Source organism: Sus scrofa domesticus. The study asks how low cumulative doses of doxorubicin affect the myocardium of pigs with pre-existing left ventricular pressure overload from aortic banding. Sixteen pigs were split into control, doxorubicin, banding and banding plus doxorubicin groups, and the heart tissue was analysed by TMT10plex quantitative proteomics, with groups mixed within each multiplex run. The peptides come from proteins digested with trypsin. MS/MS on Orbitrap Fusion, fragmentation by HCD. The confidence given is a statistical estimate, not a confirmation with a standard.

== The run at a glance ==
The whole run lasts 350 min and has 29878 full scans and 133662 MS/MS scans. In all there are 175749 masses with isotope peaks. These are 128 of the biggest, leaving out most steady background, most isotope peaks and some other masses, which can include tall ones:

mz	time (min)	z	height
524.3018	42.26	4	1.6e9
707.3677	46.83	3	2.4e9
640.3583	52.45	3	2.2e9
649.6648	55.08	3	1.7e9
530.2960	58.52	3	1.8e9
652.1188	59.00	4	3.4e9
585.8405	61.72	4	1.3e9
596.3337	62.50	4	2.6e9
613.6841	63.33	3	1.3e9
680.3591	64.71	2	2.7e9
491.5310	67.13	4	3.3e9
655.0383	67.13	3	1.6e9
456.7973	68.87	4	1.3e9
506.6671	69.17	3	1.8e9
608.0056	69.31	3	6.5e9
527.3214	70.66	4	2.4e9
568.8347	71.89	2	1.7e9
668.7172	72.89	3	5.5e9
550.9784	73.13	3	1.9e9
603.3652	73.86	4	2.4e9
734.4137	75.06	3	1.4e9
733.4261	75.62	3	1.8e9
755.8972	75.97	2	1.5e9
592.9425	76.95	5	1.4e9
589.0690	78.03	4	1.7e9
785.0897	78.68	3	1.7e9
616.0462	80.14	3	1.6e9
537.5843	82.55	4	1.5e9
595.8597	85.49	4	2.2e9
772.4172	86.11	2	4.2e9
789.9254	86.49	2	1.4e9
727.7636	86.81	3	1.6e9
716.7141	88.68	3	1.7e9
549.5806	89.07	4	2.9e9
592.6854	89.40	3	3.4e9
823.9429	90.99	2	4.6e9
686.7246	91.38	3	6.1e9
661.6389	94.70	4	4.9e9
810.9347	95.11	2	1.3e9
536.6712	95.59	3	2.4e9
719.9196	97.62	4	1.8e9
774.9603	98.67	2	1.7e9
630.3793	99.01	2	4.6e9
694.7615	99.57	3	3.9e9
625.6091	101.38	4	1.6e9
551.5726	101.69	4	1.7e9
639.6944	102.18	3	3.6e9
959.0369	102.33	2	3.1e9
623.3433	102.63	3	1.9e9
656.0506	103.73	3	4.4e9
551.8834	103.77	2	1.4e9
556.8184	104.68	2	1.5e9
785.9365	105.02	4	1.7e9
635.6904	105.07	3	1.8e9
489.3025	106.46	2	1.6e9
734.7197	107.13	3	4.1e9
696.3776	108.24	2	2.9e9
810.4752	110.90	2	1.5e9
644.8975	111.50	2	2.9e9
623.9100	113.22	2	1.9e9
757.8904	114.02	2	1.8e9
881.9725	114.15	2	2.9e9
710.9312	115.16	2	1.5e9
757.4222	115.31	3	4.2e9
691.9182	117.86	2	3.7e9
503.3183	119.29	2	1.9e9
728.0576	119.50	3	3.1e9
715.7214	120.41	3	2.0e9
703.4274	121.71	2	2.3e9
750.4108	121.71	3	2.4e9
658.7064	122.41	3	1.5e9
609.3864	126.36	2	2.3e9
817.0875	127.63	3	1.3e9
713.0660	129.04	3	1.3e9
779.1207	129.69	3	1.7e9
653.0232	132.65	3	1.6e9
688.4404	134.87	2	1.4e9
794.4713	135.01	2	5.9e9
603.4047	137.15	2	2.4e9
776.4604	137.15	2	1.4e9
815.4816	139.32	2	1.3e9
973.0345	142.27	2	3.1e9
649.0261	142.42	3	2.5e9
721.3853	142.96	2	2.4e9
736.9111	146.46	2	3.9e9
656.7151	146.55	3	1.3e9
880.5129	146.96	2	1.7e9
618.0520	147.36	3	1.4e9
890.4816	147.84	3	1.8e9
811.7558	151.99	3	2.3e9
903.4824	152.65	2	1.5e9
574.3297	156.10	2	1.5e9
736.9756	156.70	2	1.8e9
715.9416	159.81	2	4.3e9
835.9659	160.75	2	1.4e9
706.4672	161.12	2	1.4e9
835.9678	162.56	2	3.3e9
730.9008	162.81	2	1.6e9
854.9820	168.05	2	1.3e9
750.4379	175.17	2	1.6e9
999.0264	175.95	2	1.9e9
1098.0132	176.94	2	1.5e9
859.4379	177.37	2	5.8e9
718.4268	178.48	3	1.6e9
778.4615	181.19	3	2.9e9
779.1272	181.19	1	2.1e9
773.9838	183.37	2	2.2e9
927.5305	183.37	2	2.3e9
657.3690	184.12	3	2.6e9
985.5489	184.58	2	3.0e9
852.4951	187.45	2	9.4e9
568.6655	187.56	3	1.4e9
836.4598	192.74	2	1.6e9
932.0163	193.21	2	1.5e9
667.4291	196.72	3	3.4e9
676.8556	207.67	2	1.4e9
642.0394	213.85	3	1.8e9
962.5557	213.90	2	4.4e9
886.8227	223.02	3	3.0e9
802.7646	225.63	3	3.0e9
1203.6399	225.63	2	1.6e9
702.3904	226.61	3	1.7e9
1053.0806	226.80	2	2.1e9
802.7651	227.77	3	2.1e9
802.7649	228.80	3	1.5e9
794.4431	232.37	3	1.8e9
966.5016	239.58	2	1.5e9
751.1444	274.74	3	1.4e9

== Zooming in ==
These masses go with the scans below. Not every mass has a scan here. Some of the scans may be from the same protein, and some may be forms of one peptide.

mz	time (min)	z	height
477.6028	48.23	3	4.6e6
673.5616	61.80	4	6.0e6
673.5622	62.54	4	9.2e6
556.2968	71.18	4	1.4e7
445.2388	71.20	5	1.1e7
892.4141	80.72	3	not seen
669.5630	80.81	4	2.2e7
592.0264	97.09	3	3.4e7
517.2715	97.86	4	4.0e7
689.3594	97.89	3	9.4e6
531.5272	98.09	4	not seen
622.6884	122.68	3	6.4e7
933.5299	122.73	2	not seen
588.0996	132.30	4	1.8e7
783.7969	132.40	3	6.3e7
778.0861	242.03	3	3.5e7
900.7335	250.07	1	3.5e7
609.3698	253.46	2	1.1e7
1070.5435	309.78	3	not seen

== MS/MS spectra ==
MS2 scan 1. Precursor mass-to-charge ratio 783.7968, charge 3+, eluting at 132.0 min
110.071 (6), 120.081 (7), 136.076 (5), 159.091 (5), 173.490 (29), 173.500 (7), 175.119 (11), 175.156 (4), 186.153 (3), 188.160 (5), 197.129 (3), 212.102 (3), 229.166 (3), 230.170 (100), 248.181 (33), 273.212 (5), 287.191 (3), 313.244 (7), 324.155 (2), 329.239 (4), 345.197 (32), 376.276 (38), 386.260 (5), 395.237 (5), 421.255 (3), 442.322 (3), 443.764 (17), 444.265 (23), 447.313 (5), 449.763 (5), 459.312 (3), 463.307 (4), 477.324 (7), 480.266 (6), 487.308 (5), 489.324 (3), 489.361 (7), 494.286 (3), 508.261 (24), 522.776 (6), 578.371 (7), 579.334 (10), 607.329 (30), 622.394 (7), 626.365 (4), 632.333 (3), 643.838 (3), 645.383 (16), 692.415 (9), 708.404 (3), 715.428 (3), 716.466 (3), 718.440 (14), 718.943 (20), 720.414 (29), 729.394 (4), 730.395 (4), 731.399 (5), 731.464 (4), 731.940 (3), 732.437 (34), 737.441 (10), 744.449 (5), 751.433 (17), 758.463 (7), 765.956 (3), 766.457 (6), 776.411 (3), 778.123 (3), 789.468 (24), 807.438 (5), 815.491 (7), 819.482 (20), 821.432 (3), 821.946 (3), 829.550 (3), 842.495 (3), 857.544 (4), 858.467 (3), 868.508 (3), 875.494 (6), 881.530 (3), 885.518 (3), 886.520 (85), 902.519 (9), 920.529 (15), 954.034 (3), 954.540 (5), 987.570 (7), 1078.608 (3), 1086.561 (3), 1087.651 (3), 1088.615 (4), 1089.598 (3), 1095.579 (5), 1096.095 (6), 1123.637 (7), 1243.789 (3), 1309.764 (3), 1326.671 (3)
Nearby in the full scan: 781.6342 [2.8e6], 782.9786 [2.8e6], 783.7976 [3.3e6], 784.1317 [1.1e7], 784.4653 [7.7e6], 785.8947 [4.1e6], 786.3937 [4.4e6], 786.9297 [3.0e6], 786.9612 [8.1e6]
Fragment matches:
y1 376.276
y2 477.324
y3 578.371
y4 692.415
y5 789.468
y5^2+ 395.237
y6 886.520
y6^2+ 443.764
y7 1243.789
y7^2+ 622.394
y8^2+ 715.428
y9^2+ 765.956
y10^2+ 815.491
b1 345.197
b2 508.261
b3 607.329
b4 720.414
b5 819.482
b6 920.529
b8^2+ 732.437
y2-H2O 459.312
y6-H2O 868.508
b6-H2O 902.519
a2 480.266
a3 579.334
parent-NH3^3+ 778.123
int(PN) 212.102
imm(Y) 136.076
imm(W) 159.091
tag ion 230.170
y9^2+ M+1 766.457
Suggested sequence: [+229.1629]-DYVIVTWK[+229.1629]PPNTTK[+229.1629] 99%
Protein: Myomesin 2 (MYOM2, A0A8D1E6J6)

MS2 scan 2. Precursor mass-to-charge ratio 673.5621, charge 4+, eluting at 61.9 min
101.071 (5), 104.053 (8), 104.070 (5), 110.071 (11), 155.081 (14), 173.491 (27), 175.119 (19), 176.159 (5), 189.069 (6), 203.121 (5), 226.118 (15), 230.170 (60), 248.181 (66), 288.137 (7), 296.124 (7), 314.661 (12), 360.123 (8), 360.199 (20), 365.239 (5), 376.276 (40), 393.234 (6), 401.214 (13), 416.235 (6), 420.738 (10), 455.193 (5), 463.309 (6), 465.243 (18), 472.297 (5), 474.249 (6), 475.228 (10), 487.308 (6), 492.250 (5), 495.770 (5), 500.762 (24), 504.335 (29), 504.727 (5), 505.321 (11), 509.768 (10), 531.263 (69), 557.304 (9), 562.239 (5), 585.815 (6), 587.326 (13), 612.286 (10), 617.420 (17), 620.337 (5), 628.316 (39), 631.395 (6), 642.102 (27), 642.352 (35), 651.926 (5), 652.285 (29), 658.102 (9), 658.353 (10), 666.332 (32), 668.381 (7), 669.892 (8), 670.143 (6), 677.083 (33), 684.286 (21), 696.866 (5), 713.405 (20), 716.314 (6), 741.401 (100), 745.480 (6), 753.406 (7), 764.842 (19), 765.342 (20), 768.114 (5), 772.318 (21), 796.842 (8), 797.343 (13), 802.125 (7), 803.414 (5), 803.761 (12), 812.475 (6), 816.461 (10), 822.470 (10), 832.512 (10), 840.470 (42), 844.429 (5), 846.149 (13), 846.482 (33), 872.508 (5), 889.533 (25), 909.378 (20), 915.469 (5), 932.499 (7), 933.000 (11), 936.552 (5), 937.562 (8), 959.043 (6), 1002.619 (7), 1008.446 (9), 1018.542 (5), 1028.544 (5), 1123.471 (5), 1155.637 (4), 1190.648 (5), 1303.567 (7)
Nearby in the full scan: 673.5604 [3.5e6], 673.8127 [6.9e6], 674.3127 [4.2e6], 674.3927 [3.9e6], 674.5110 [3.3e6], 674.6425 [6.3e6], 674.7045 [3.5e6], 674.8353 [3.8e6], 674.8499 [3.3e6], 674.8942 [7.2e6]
Fragment matches:
y1 175.119
y3 360.199
y4 475.228
y5 612.286
y6 772.318
y7 909.378
y7^2+ 455.193
y8 1008.446
y8^2+ 504.727
y9 1123.471
y9^2+ 562.239
y11^2+ 684.286
y14^2+ 796.842
b2 416.235
b3 531.263
b4 628.316
b5 741.401
b6 840.470
y11-CH4SO 1303.567
y11-CH4SO^2+ 652.285
y14-CH4SO^2+ 764.842
a5 713.405
a6 812.475
int(GAP) 226.118
int(VMG) 288.137
int(PM[+15.9949]D) 360.123
imm(M) 104.053
imm(H) 110.071
tag ion 230.170
y14-CH4SO^2+ M+1 765.342
y14^2+ M+1 797.343
Suggested sequence: [+229.1629]-DADPLVMGAPGAPM[+15.9949]DVHC[+57.0215]HDANR 99%
Protein: Myomesin 2 (MYOM2, A0A8D1E6J6)

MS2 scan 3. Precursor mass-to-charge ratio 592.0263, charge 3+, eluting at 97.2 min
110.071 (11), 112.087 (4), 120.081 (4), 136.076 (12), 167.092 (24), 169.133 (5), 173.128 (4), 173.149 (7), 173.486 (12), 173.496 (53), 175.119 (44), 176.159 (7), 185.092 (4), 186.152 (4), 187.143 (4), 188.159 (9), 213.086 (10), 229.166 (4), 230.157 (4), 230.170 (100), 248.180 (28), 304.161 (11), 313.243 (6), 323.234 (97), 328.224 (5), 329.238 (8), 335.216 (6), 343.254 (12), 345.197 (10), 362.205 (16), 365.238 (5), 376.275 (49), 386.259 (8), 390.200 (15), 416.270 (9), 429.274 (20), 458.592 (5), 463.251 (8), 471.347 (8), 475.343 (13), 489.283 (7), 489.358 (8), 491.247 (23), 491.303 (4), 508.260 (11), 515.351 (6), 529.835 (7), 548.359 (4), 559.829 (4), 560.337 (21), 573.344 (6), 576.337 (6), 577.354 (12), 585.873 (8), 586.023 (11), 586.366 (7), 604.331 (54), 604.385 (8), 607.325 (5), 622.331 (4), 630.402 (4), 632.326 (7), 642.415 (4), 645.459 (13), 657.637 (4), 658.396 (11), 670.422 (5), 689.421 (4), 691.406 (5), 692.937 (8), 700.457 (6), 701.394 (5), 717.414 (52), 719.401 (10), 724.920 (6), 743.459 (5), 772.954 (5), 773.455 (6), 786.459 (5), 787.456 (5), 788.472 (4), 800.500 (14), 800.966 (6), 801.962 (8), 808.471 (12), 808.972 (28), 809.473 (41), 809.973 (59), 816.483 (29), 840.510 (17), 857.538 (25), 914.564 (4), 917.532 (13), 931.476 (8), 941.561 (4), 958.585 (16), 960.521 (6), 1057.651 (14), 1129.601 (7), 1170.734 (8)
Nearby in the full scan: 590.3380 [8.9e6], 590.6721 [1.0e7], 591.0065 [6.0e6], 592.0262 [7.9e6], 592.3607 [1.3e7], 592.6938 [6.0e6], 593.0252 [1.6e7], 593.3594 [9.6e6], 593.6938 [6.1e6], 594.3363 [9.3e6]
Fragment matches:
y1 175.119
y3 645.459
y3^2+ 323.234
y5 857.538
y5^2+ 429.274
y6 958.585
y7 1057.651
y8 1170.734
y8^2+ 585.873
y9^2+ 642.415
y10^2+ 692.937
b1 390.200
b2 491.247
b3 604.331
b4 717.414
b5 816.483
b6 917.532
b8 1129.601
y2-NH3 515.351
y4-NH3 743.459
y5-NH3 840.510
y6-NH3 941.561
y8-NH3^2+ 577.354
a1 362.205
a2 463.251
a3 576.337
a4 689.421
parent-H2O^3+ 586.023
int(TLL) 328.224
imm(R-NH3) 112.087
tag ion 230.170
Suggested sequence: [+229.1629]-C[+57.0215]TLLVTPDLK[+229.1629]R 99%
Protein: Myomesin 2 (MYOM2, A0A8D1E6J6)

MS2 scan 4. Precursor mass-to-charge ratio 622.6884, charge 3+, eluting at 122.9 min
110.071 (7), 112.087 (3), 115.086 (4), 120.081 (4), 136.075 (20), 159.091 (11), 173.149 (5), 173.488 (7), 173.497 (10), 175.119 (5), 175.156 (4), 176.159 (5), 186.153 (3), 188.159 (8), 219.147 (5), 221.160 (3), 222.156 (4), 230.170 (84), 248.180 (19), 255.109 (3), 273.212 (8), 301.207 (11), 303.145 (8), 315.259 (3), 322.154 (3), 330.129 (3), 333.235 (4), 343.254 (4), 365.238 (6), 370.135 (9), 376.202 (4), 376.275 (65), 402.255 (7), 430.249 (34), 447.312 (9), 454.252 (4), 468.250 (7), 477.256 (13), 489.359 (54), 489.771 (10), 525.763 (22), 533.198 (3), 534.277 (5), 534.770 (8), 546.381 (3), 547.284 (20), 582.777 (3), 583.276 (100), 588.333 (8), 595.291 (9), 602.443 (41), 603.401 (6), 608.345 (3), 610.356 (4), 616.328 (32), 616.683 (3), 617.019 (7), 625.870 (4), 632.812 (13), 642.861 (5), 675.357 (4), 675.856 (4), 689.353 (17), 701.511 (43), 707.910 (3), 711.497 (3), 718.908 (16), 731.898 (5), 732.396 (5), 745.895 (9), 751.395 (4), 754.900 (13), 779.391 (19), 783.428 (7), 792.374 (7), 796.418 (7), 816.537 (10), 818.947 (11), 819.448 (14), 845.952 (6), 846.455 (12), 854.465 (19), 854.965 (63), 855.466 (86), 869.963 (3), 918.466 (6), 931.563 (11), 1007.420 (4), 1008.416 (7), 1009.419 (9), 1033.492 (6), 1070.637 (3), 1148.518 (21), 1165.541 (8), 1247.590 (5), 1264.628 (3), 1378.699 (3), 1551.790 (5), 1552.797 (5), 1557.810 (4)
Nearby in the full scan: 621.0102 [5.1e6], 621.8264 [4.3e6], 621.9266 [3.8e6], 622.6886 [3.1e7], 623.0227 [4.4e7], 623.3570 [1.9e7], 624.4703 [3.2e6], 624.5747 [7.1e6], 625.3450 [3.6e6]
Fragment matches:
y1 376.275
y2 489.359
y3 602.443
y4 701.511
y5 816.537
y6 931.563
y8^2+ 625.870
y9^2+ 718.908
y10^2+ 783.428
b1 301.207
b2 430.249
b3 616.328
b4 779.391
b5^2+ 468.250
b6^2+ 525.763
b7 1165.541
b7^2+ 583.276
b8^2+ 632.812
b9^2+ 689.353
b10^2+ 745.895
y7-NH3 1070.637
b5-NH3 918.466
b6-NH3 1033.492
b7-NH3 1148.518
b8-NH3 1247.590
a1 273.212
a2 402.255
a3 588.333
a4 751.395
parent-H2O^3+ 616.683
int(DDV) 330.129
imm(R-NH3) 112.087
imm(Y) 136.075
imm(W) 159.091
tag ion 230.170
Suggested sequence: [+229.1629]-AEWYRDDVLLK[+229.1629] 99%
Protein: Myomesin 2 (MYOM2, A0A8D1E6J6)

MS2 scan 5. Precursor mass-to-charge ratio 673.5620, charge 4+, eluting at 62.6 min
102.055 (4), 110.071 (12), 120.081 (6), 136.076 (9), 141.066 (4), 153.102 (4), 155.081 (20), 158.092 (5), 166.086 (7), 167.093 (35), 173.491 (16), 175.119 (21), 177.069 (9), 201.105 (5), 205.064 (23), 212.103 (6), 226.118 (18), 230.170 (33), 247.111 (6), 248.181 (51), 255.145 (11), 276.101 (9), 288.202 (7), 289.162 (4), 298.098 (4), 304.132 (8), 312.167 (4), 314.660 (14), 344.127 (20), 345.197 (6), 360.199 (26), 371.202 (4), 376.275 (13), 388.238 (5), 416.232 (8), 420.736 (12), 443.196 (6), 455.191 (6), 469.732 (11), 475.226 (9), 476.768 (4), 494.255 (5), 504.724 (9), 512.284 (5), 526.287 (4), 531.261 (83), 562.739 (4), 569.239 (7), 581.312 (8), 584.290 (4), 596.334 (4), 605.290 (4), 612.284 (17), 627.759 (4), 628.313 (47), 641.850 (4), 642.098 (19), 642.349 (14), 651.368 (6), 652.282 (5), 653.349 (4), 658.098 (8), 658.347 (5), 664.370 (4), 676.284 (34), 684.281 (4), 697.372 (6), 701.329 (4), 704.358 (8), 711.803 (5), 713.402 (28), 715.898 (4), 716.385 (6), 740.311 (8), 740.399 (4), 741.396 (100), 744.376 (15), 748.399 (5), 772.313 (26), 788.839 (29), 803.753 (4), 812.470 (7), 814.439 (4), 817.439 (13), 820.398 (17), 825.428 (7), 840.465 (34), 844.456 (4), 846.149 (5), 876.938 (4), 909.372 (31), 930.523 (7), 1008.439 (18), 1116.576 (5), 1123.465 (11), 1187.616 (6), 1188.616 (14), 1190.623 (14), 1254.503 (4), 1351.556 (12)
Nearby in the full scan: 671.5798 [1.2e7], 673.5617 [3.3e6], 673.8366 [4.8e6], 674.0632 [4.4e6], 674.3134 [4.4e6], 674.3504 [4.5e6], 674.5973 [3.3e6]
The same precursor as scan 2. A modification may sit on another residue here, which would move the fragments between the two sites. The peaks in common include scan 2's y4, y5, y6, y7, y7^2+, y8, y8^2+ and y9.
Fragment matches:
y1 175.119
y2 289.162
y3 360.199
y4 475.226
y5 612.284
y6 772.313
y7 909.372
y7^2+ 455.191
y8 1008.439
y8^2+ 504.724
y9 1123.465
y10 1254.503
y10^2+ 627.759
y11 1351.556
y11^2+ 676.284
y12^2+ 711.803
y13^2+ 740.311
y14^2+ 788.839
b1 345.197
b2 416.232
b3 531.261
b4 628.313
b5 741.396
b6 840.465
y1-NH3 158.092
a2 388.238
a5 713.402
a6 812.470
int(PG) 155.081
int(M[+15.9949]G-CO) 177.069
int(M[+15.9949]G) 205.064
int(GAP) 226.118
int(VM[+15.9949]) 247.111
int(M[+15.9949]GA) 276.101
int(HC[+57.0215]) 298.098
int(VM[+15.9949]G) 304.132
int(PMD) 344.127
int(PMDV) 443.196
int(PGAPMD) 569.239
imm(H) 110.071
tag ion 230.170
Suggested sequence: [+229.1629]-DADPLVM[+15.9949]GAPGAPMDVHC[+57.0215]HDANR 99%
Protein: Myomesin 2 (MYOM2, A0A8D1E6J6)
Likely interfering peptide: [+229.1629]-GC[+57.0215]GTVLLSGPR, charge 2, m/z 673.38; its peaks: b4 605.290, b5 704.358, b6 817.439, b7 930.523

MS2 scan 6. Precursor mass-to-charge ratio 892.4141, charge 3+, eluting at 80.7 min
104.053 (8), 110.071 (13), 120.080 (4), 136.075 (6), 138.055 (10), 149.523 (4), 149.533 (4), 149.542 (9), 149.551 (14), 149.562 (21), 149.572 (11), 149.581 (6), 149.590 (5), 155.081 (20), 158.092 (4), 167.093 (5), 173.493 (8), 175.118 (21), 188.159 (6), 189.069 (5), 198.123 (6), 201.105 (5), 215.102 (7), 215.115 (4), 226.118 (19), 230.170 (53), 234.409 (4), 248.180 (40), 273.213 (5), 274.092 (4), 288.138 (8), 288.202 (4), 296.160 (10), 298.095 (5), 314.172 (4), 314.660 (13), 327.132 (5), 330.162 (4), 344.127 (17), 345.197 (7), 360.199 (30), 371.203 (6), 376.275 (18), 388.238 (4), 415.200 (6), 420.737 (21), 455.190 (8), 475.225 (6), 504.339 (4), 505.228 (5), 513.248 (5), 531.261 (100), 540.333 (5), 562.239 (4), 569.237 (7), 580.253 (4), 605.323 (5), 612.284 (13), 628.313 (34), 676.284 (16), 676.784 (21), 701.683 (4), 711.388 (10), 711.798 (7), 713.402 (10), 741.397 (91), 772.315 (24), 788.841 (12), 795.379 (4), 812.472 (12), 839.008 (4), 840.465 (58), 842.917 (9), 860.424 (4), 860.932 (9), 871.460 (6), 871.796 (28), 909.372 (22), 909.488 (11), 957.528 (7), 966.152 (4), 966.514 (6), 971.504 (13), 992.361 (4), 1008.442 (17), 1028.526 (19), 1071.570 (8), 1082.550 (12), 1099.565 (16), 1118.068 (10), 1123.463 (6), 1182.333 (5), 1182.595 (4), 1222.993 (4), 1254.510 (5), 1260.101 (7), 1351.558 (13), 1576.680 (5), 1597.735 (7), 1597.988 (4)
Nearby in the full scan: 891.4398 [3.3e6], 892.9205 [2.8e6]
Against scan 5, this peptide measures about 16.00 Da lighter. Recurring here: scan 5's y7^2+, y8, y9, y10, y11, y11^2+, y12^2+ and y14^2+.
Fragment matches:
y1 175.118
y3 360.199
y4 475.225
y5 612.284
y6 772.315
y7 909.372
y7^2+ 455.190
y8 1008.442
y9 1123.463
y9^2+ 562.239
y10 1254.510
y11 1351.558
y11^2+ 676.284
y12^2+ 711.798
y14 1576.680
y14^2+ 788.841
b1 345.197
b3 531.261
b4 628.313
b5 741.397
b6 840.465
b7 971.504
b8 1028.526
b9 1099.565
y1-NH3 158.092
b3-H2O 513.248
a2 388.238
a5 713.402
a6 812.472
a9 1071.570
int(PG) 155.081
int(MG) 189.069
int(DV) 215.102
int(GAP) 226.118
int(VMG) 288.138
int(HC[+57.0215]) 298.095
int(PMD) 344.127
int(PGAPMD) 569.237
int(PMDVH) 580.253
imm(M) 104.053
imm(H) 110.071
tag ion 230.170
y11^2+ M+1 676.784
Suggested sequence: [+229.1629]-DADPLVMGAPGAPMDVHC[+57.0215]HDANR 99%
Protein: Myomesin 2 (MYOM2, A0A8D1E6J6)

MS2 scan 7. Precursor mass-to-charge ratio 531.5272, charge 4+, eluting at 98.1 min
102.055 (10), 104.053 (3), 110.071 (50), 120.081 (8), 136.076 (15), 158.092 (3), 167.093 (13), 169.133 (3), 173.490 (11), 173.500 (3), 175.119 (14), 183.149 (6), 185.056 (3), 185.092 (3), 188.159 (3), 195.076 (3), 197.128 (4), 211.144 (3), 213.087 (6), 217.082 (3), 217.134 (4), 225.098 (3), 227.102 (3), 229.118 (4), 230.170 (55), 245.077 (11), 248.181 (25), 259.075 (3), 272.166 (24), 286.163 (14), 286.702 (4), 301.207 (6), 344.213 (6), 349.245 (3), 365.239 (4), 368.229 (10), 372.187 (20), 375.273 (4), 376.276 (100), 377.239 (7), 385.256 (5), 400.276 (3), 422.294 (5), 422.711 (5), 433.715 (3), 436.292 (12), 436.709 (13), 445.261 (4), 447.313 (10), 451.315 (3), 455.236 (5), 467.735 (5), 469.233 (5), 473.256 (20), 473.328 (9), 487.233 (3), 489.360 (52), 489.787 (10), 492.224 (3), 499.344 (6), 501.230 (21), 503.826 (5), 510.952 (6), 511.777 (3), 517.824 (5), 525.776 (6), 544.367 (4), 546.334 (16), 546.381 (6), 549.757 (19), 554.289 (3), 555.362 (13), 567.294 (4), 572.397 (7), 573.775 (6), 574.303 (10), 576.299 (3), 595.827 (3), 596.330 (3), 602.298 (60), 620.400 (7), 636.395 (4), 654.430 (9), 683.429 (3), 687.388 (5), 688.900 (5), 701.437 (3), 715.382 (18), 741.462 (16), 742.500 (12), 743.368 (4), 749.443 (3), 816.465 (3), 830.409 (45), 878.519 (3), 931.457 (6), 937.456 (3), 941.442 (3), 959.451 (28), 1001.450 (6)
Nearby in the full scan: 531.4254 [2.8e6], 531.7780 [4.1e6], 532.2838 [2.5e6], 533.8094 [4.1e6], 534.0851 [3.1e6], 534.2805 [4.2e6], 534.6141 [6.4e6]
Fragment matches:
y1 175.119
y3 385.256
y5 555.362
y6 654.430
y7 741.462
y8 878.519
b1 377.239
b2^2+ 286.163
b4 743.368
b4^2+ 372.187
b5^2+ 436.709
b6 1001.450
b6^2+ 501.230
b7^2+ 549.757
y1-NH3 158.092
y3-NH3 368.229
b6-H2O^2+ 492.224
a1 349.245
imm(E) 102.055
imm(H) 110.071
imm(F) 120.081
tag ion 230.170
Suggested sequence: [+229.1629]-FH[+57.0215]GDEEPFHSVGLPIR 75%
Protein: Myomesin 2 (MYOM2, A0A8D1E6J6), if the peptide is right

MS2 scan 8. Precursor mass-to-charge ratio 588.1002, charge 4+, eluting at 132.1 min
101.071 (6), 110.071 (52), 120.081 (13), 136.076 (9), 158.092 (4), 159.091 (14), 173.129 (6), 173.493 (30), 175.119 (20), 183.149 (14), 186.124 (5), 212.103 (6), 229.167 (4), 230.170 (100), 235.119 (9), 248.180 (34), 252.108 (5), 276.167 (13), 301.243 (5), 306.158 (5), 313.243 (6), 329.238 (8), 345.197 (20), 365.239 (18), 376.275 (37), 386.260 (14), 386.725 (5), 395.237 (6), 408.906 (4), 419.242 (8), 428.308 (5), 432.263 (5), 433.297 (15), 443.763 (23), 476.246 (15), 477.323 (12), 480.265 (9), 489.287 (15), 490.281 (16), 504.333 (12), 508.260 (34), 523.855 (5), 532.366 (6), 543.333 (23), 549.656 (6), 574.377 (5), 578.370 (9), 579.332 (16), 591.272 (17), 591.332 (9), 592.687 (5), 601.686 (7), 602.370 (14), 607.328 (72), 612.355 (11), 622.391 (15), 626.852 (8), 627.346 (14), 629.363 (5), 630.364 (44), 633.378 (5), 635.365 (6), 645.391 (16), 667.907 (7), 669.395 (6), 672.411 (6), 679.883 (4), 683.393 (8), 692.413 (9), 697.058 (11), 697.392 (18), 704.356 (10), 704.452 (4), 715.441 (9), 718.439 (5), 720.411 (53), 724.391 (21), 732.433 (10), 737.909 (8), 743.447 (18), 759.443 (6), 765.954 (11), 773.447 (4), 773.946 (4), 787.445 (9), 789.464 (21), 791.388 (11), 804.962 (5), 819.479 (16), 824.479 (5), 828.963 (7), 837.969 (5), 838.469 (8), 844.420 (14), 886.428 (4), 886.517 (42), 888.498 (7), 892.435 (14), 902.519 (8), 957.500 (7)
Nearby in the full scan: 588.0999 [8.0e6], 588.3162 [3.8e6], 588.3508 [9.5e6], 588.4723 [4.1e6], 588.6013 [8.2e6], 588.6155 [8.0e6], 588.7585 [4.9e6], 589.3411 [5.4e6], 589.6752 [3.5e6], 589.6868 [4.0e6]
Same neutral mass as scan 1, at another charge and at about the same time. Shared peaks include scan 1's y3, y4, y5, y5^2+, y6, y6^2+, y7^2+ and y9^2+.
Fragment matches:
y1 376.275
y2 477.323
y3 578.370
y4 692.413
y5 789.464
y5^2+ 395.237
y6 886.517
y6^2+ 443.763
y7^2+ 622.391
y9^2+ 765.954
b1 345.197
b2 508.260
b3 607.328
b4 720.411
b5 819.479
b8^2+ 732.433
y5-NH3^2+ 386.725
b6-H2O 902.519
a2 480.265
a3 579.332
int(TWK[+229.1629]) 645.391
imm(Y) 136.076
imm(W) 159.091
tag ion 230.170
Suggested sequence: [+229.1629]-DYVIVTWK[+229.1629]PPNTTK[+229.1629] 99%
Protein: Myomesin 2 (MYOM2, A0A8D1E6J6)

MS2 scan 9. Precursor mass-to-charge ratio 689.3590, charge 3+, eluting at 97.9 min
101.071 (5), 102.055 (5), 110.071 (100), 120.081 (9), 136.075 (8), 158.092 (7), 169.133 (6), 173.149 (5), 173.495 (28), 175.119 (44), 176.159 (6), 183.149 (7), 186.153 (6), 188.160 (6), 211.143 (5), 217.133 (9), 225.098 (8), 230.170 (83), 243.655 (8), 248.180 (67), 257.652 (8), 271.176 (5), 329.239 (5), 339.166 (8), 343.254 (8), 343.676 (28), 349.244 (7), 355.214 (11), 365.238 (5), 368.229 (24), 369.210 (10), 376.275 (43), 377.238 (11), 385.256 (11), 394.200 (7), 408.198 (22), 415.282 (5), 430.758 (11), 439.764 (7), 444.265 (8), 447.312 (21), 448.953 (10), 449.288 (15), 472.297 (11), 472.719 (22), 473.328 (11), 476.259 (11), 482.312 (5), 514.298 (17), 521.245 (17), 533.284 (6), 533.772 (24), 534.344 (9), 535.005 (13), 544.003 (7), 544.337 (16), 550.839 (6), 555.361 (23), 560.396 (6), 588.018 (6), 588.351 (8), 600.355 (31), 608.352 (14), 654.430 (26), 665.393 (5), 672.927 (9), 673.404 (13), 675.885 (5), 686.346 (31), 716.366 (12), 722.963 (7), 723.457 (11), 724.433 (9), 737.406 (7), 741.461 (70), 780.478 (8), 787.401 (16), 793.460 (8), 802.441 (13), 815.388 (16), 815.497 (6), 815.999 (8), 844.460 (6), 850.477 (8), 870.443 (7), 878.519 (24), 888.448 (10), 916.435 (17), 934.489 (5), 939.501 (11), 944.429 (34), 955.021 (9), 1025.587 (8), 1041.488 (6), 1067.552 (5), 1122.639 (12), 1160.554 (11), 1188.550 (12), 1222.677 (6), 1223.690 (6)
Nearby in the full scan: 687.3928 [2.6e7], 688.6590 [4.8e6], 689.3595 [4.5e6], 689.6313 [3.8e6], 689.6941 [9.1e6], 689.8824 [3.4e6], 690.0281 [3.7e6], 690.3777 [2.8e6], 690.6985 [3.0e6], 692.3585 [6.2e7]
Fragment matches:
y1 175.119
y3 385.256
y5 555.361
y6 654.430
y7 741.461
y8 878.519
y8^2+ 439.764
y9 1025.587
y10 1122.639
b1 377.238
b2 514.298
b2^2+ 257.652
b4 686.346
b4^2+ 343.676
b5 815.388
b5^2+ 408.198
b6 944.429
b6^2+ 472.719
b7 1041.488
b7^2+ 521.245
b8 1188.550
y1-NH3 158.092
y2-NH3 271.176
y3-NH3 368.229
y7-H2O 723.457
y7-NH3 724.433
y8-H2O^2+ 430.758
a1 349.244
a6 916.435
a8 1160.554
int(LP-CO) 183.149
int(LP) 211.143
int(HS) 225.098
imm(E) 102.055
imm(H) 110.071
imm(F) 120.081
tag ion 230.170
Suggested sequence: [+229.1629]-FHGDEEPFHSVGLPIR 99%
Protein: Myomesin 2 (MYOM2, A0A8D1E6J6)

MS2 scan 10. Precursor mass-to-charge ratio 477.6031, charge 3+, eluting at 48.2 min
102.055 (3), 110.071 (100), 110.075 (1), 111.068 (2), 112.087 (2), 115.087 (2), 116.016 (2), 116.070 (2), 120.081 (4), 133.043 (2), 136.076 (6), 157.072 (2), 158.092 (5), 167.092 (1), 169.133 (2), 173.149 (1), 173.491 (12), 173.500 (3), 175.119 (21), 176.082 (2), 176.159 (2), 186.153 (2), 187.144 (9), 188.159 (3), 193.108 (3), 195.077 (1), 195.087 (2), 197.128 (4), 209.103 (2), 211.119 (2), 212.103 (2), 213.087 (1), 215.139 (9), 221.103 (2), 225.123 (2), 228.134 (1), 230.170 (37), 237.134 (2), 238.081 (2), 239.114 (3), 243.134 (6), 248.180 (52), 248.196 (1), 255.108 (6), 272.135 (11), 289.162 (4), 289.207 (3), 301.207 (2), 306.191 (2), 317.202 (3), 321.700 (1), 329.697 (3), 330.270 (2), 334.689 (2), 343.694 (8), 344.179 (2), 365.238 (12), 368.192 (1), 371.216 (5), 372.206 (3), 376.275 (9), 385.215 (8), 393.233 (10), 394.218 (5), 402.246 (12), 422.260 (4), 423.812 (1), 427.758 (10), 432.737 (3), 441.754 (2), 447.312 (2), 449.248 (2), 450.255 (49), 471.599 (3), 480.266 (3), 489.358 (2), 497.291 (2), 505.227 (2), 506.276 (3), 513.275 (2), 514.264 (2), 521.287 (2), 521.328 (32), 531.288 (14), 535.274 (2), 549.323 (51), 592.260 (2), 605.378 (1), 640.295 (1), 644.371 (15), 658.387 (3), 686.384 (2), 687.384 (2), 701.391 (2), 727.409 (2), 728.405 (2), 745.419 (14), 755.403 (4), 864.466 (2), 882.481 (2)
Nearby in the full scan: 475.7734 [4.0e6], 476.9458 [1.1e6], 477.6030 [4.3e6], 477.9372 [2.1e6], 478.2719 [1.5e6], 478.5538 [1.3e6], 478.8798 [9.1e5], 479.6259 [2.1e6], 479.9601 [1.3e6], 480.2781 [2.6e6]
Fragment matches:
y1 175.119
y2 289.162
y3 402.246
y4 531.288
y5 644.371
y6 745.419
y7 882.481
b1 393.233
b2 450.255
b3 549.323
b4 686.384
b4^2+ 343.694
b5^2+ 394.218
y1-NH3 158.092
y2-NH3 272.135
y3-NH3 385.215
y4-H2O 513.275
y4-NH3 514.264
y6-H2O 727.409
y7-H2O 864.466
y7-H2O^2+ 432.737
b4-H2O^2+ 334.689
b6-H2O^2+ 441.754
b7-H2O^2+ 506.276
a1 365.238
a2 422.260
a3 521.328
a4 658.387
parent-H2O^3+ 471.599
int(TL-CO) 187.144
int(TL-H2O) 197.128
int(HT-CO) 211.119
int(TL) 215.139
int(HT-H2O) 221.103
int(LE-H2O) 225.123
int(IN) 228.134
int(VH) 237.134
int(HT) 239.114
int(LE) 243.134
int(TLE) 344.179
imm(E) 102.055
imm(H) 110.071
imm(R-NH3) 112.087
imm(Y) 136.076
tag ion 230.170
Suggested sequence: [+229.1629]-YGVHTLEINR 99%
Protein: Myomesin 2 (MYOM2, A0A8D1E6J6)

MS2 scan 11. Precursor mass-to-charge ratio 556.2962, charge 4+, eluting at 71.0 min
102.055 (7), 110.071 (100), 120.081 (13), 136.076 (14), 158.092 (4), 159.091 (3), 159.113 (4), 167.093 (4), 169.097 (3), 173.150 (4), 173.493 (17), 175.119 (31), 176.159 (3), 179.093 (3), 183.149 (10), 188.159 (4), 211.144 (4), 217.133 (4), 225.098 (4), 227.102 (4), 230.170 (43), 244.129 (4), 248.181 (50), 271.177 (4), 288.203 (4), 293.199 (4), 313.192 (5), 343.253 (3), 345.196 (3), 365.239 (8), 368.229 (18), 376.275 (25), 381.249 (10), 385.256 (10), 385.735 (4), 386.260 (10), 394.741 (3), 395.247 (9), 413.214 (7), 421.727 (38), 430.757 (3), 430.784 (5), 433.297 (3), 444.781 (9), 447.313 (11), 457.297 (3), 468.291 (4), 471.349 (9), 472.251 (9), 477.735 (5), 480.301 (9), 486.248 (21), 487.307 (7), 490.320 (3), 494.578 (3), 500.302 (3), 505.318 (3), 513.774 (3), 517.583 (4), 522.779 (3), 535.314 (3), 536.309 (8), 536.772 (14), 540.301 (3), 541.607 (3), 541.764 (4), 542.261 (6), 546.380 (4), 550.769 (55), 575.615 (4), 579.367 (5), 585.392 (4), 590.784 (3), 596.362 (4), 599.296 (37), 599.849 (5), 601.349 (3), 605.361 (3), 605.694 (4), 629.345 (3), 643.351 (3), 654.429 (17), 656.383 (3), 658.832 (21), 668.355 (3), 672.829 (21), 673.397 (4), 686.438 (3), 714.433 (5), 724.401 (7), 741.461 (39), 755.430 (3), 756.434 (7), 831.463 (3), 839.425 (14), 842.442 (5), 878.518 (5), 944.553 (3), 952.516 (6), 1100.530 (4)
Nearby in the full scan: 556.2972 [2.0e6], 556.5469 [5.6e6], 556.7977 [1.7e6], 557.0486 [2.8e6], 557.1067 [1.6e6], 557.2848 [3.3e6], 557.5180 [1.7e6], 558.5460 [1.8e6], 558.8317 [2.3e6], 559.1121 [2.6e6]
Compared with scan 9, this peptide measures about 156.10 Da heavier. Recurring here: scan 9's y1, y3, y6, y7 and y8. Shifted by that mass, divided by the ion's charge: scan 9's b4 to 842.442 (b5 here), b4^2+ to 421.727 (b5^2+ here), b5^2+ to 486.248 (b6^2+ here), b6 to 1100.530 (b7 here), b6^2+ to 550.769 (b7^2+ here).
Fragment matches:
y1 175.119
y2 288.203
y3 385.256
y6 654.429
y7 741.461
y8 878.518
b5 842.442
b5^2+ 421.727
b6^2+ 486.248
b7 1100.530
b7^2+ 550.769
b8^2+ 599.296
b9^2+ 672.829
b10^3+ 494.578
b13^3+ 575.615
y1-NH3 158.092
y2-NH3 271.177
y3-NH3 368.229
y8-H2O^2+ 430.757
b5-NH3^2+ 413.214
b6-NH3^2+ 477.735
b7-H2O^2+ 541.764
b7-NH3^2+ 542.261
b8-NH3^2+ 590.784
int(LP-CO) 183.149
int(LP) 211.144
int(HS) 225.098
int(EP) 227.102
int(SVG) 244.129
int(GLPI) 381.249
imm(E) 102.055
imm(H) 110.071
imm(F) 120.081
tag ion 230.170
Suggested sequence: [+229.1629]-RFHGDEEPFHSVGLPIR 99%
Protein: Myomesin 2 (MYOM2, A0A8D1E6J6)

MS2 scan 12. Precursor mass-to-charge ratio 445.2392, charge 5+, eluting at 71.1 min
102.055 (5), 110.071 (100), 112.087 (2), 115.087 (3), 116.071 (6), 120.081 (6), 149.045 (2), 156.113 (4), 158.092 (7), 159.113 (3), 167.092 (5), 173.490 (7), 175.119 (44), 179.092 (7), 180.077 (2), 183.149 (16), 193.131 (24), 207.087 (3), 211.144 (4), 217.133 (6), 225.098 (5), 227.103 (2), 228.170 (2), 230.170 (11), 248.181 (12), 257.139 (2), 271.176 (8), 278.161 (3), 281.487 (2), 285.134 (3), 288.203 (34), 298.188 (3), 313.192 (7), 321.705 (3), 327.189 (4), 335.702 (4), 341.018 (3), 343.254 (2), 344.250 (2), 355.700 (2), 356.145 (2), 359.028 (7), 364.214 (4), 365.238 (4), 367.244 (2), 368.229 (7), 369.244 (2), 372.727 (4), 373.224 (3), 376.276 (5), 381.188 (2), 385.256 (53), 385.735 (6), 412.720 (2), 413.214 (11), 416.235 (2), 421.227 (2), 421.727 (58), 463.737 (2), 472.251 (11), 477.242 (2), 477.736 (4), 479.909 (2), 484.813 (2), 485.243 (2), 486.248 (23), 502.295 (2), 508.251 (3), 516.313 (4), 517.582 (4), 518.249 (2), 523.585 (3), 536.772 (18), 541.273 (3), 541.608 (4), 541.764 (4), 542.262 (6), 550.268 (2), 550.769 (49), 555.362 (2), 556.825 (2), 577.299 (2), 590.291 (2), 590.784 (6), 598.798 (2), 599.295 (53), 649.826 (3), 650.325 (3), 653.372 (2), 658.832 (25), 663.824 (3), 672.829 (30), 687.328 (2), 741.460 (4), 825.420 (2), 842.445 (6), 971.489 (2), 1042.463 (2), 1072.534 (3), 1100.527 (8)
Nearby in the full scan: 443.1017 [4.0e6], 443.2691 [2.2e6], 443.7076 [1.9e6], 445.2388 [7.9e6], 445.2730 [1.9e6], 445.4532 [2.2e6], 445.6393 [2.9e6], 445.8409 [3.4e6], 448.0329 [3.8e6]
The same neutral mass as scan 11, at another charge and at about the same time. Shared peaks include that scan's b7, b7^2+, b8^2+, b9^2+, y1, y2, y3 and y7.
Fragment matches:
y1 175.119
y2 288.203
y3 385.256
y3^2+ 193.131
y5 555.362
y7 741.460
b3^2+ 335.702
b4^2+ 364.214
b5 842.445
b5^2+ 421.727
b5^3+ 281.487
b6 971.489
b6^2+ 486.248
b7 1100.527
b7^2+ 550.769
b8^2+ 599.295
b9^2+ 672.829
b11^3+ 523.585
y1-NH3 158.092
y2-NH3 271.176
y3-H2O 367.244
y3-NH3 368.229
b2-NH3 516.313
b3-NH3 653.372
b3-NH3^2+ 327.189
b4-NH3^2+ 355.700
b5-NH3 825.420
b5-H2O^2+ 412.720
b5-NH3^2+ 413.214
b6-H2O^2+ 477.242
b6-NH3^2+ 477.736
b7-H2O^2+ 541.764
b8-H2O^2+ 590.291
b8-NH3^2+ 590.784
b9-H2O^2+ 663.824
a7 1072.534
int(LP-CO) 183.149
int(HS-H2O) 207.087
int(LP) 211.144
int(HS) 225.098
int(EP) 227.103
int(FH-CO) 257.139
int(FH) 285.134
int(EEP) 356.145
int(HSVG) 381.188
imm(E) 102.055
imm(H) 110.071
imm(R-NH3) 112.087
imm(F) 120.081
tag ion 230.170
Suggested sequence: [+229.1629]-RFHGDEEPFHSVGLPIR 99%
Protein: Myomesin 2 (MYOM2, A0A8D1E6J6)

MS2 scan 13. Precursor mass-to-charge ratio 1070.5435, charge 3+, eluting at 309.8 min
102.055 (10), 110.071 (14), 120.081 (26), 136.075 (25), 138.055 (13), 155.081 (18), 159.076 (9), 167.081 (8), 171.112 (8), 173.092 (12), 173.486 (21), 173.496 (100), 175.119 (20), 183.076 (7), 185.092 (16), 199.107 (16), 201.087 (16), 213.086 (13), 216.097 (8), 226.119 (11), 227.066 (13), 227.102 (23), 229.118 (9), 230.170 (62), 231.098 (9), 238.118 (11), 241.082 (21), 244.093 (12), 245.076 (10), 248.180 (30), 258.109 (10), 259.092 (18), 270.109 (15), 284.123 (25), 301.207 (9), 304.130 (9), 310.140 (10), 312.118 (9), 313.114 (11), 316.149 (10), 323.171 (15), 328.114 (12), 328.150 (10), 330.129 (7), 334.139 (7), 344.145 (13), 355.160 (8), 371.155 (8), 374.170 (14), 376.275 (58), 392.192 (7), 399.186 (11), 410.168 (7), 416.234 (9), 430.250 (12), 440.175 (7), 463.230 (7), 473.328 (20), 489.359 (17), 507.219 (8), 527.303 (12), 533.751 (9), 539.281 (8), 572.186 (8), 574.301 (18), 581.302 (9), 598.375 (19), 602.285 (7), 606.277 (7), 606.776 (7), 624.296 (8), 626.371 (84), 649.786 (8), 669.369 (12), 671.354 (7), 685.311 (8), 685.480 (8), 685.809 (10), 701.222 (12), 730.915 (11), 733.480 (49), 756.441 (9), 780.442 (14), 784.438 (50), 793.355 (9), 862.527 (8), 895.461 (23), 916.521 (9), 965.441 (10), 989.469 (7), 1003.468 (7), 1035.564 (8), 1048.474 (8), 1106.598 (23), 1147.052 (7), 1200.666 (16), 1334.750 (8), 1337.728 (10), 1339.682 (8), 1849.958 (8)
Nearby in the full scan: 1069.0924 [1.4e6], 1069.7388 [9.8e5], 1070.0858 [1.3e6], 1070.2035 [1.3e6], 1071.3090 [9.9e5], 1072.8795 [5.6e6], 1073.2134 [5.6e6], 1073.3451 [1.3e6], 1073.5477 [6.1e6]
Fragment matches:
y1 175.119
y9 916.521
y12 1200.666
y13 1337.728
y13^2+ 669.369
b1 301.207
b2 416.234
b5 793.355
b7 965.441
b20^2+ 1147.052
b8-H2O 1048.474
imm(H) 110.071
imm(F) 120.081
imm(Y) 136.075
tag ion 230.170
Suggested sequence: [+229.1629]-ADFDDTATYSAVATNVHGQVSTNAAVVVR with an M+1 precursor 90%
Protein: Myomesin 2 (MYOM2, A0A8D1E6J6)

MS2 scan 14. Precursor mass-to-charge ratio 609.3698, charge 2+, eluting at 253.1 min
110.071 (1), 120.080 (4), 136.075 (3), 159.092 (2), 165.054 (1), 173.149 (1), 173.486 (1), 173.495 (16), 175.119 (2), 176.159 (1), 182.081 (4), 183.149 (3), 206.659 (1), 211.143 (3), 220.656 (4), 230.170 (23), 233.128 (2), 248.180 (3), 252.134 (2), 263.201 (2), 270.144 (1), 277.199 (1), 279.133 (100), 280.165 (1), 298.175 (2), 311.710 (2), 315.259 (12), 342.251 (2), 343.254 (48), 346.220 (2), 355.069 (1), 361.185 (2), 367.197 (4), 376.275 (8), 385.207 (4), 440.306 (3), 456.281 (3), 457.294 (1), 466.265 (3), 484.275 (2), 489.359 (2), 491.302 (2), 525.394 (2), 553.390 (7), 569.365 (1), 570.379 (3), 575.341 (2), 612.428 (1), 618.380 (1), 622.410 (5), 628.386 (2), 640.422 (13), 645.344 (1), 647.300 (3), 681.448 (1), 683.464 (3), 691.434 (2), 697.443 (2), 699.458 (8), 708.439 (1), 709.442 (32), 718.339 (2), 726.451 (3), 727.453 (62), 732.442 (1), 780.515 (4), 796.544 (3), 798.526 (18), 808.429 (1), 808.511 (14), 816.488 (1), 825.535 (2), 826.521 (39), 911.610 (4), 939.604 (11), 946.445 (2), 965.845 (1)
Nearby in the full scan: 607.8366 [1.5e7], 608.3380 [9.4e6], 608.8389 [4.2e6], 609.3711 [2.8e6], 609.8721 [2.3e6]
Fragment matches:
y1 182.081
y2 279.133
b1 343.254
b2 440.306
b3 553.390
b4 640.422
b5 727.453
b6 826.521
b7 939.604
b4-H2O 622.410
b5-H2O 709.442
b6-H2O 808.511
a1 315.259
a3 525.394
a4 612.428
a5 699.458
a6 798.526
a7 911.610
int(PL-CO) 183.149
int(PL) 211.143
int(PLS-H2O) 280.165
int(PLS) 298.175
int(PLSS) 385.207
int(PLSSV) 484.275
imm(Y) 136.075
tag ion 230.170
Suggested sequence: [+229.1629]-LPLSSVIPY 99%
Protein: Myomesin 2 (MYOM2, A0A8D1E6J6)

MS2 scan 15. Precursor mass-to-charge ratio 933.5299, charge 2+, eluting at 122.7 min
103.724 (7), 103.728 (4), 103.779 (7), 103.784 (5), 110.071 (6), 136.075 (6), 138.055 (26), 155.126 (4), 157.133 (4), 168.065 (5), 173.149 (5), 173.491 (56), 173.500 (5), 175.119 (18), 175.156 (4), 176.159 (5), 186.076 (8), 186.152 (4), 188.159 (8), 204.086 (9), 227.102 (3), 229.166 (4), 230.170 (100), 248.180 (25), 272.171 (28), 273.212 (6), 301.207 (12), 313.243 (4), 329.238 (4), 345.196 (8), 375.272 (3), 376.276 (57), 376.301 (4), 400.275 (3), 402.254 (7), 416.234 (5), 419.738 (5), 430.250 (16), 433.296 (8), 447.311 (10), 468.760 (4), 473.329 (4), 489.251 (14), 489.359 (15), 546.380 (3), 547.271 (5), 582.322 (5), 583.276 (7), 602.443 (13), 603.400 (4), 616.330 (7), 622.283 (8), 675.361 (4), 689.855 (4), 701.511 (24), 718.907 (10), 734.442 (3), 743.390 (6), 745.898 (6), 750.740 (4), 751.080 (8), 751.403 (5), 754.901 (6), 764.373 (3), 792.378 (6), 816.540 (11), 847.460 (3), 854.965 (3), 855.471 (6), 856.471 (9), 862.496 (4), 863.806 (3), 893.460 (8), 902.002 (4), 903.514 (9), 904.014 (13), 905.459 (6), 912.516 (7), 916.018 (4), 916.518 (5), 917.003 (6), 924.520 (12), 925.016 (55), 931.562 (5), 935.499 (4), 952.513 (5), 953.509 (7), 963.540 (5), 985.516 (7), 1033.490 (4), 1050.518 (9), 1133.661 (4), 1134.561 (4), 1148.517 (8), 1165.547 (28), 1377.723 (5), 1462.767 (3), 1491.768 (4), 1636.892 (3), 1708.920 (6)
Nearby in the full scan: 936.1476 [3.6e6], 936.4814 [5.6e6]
Same neutral mass as scan 4, in a different charge state and at about the same time. Recurring here: that scan's b10^2+, y1, y2, y3, y4, y5, y6 and y9^2+.
Fragment matches:
y1 376.276
y2 489.359
y3 602.443
y4 701.511
y5 816.540
y6 931.562
y9^2+ 718.907
b1 301.207
b2 430.250
b3 616.330
b5 935.499
b6 1050.518
b7 1165.547
b7^2+ 583.276
b10^2+ 745.898
b6-NH3 1033.490
b7-NH3 1148.517
a1 273.212
a2 402.254
parent-H2O^2+ 924.520
parent-NH3^2+ 925.016
imm(Y) 136.075
tag ion 230.170
Suggested sequence: [+229.1629]-AEWYRDDVLLK[+229.1629] 99%
Protein: Myomesin 2 (MYOM2, A0A8D1E6J6)

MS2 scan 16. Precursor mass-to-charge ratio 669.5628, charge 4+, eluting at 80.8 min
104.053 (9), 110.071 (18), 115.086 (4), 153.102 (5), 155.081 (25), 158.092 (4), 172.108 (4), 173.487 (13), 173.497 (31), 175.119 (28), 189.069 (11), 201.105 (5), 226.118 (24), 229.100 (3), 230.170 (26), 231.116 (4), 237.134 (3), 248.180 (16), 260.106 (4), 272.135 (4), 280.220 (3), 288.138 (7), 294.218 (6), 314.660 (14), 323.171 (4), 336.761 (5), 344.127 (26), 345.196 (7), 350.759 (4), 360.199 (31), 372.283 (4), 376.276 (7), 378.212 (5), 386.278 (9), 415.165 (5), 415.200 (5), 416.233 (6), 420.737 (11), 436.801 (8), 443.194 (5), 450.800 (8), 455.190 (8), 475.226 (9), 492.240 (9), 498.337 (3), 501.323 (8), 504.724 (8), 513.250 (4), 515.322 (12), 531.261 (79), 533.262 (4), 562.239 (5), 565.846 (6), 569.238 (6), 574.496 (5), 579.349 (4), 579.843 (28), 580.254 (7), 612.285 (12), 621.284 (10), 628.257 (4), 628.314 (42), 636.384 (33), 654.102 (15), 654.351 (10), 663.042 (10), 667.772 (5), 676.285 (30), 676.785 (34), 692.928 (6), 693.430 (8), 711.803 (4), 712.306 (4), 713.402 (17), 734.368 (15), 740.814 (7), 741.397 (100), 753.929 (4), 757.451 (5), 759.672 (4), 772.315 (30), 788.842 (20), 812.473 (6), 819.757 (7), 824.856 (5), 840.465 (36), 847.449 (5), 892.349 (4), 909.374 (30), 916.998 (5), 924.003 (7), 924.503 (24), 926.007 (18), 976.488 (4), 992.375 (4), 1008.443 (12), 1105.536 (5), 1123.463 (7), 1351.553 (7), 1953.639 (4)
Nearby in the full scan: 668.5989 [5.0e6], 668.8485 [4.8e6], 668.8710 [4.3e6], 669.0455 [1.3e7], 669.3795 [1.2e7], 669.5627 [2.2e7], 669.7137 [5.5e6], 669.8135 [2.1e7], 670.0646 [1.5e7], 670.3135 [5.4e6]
The same neutral mass as scan 6, in a different charge state and at about the same time. Recurring here: scan 6's y7^2+, y8, y9, y9^2+, y11, y11^2+, y12^2+ and y14^2+.
Fragment matches:
y1 175.119
y3 360.199
y4 475.226
y5 612.285
y6 772.315
y7 909.374
y7^2+ 455.190
y8 1008.443
y8^2+ 504.724
y9 1123.463
y9^2+ 562.239
y11 1351.553
y11^2+ 676.285
y12^2+ 711.803
y14^2+ 788.842
b1 345.196
b2 416.233
b3 531.261
b4 628.314
b5 741.397
b6 840.465
y1-NH3 158.092
y2-NH3 272.135
y7-NH3 892.349
y11-NH3^2+ 667.772
b3-H2O 513.250
a5 713.402
a6 812.473
int(PG) 155.081
int(MG) 189.069
int(PM-CO) 201.105
int(GAP) 226.118
int(PM) 229.100
int(VM) 231.116
int(VH) 237.134
int(MGA) 260.106
int(VMG) 288.138
int(PGAP) 323.171
int(PMD) 344.127
int(APMD) 415.165
int(PMDV) 443.194
int(PGAPMD) 569.238
int(PMDVH) 580.254
imm(M) 104.053
imm(H) 110.071
tag ion 230.170
y11^2+ M+1 676.785
y12^2+ M+1 712.306
Suggested sequence: [+229.1629]-DADPLVMGAPGAPMDVHC[+57.0215]HDANR 99%
Protein: Myomesin 2 (MYOM2, A0A8D1E6J6)

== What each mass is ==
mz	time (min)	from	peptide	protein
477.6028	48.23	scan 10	[+229.1629]-YGVHTLEINR	MYOM2
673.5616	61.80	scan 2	[+229.1629]-DADPLVMGAPGAPM[+15.9949]DVHC[+57.0215]HDANR	MYOM2
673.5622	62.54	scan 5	[+229.1629]-DADPLVM[+15.9949]GAPGAPMDVHC[+57.0215]HDANR	MYOM2
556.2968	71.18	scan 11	[+229.1629]-RFHGDEEPFHSVGLPIR	MYOM2
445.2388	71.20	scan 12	[+229.1629]-RFHGDEEPFHSVGLPIR	MYOM2
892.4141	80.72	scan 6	[+229.1629]-DADPLVMGAPGAPMDVHC[+57.0215]HDANR	MYOM2
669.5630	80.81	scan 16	[+229.1629]-DADPLVMGAPGAPMDVHC[+57.0215]HDANR	MYOM2
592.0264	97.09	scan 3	[+229.1629]-C[+57.0215]TLLVTPDLK[+229.1629]R	MYOM2
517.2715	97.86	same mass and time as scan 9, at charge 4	[+229.1629]-FHGDEEPFHSVGLPIR	MYOM2
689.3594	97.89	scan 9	[+229.1629]-FHGDEEPFHSVGLPIR	MYOM2
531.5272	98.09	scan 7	[+229.1629]-FH[+57.0215]GDEEPFHSVGLPIR (uncertain)	MYOM2, if the peptide is right
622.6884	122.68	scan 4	[+229.1629]-AEWYRDDVLLK[+229.1629]	MYOM2
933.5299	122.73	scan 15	[+229.1629]-AEWYRDDVLLK[+229.1629]	MYOM2
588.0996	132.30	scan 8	[+229.1629]-DYVIVTWK[+229.1629]PPNTTK[+229.1629]	MYOM2
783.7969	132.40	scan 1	[+229.1629]-DYVIVTWK[+229.1629]PPNTTK[+229.1629]	MYOM2
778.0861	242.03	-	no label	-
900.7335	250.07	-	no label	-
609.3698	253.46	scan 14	[+229.1629]-LPLSSVIPY	MYOM2
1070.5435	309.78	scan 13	[+229.1629]-ADFDDTATYSAVATNVHGQVSTNAAVVVR with an M+1 precursor	MYOM2

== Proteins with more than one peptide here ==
- Scans 1, 2, 3, 4, 5, 6, 8, 9, 10, 11, 12, 13, 14, 15 and 16: 9 peptides of Myomesin 2 (MYOM2, A0A8D1E6J6). These scans cover residues 231-295, 321-331, 336-346 and 396-432 of its 1484 residues. Scan 7 may belong here too.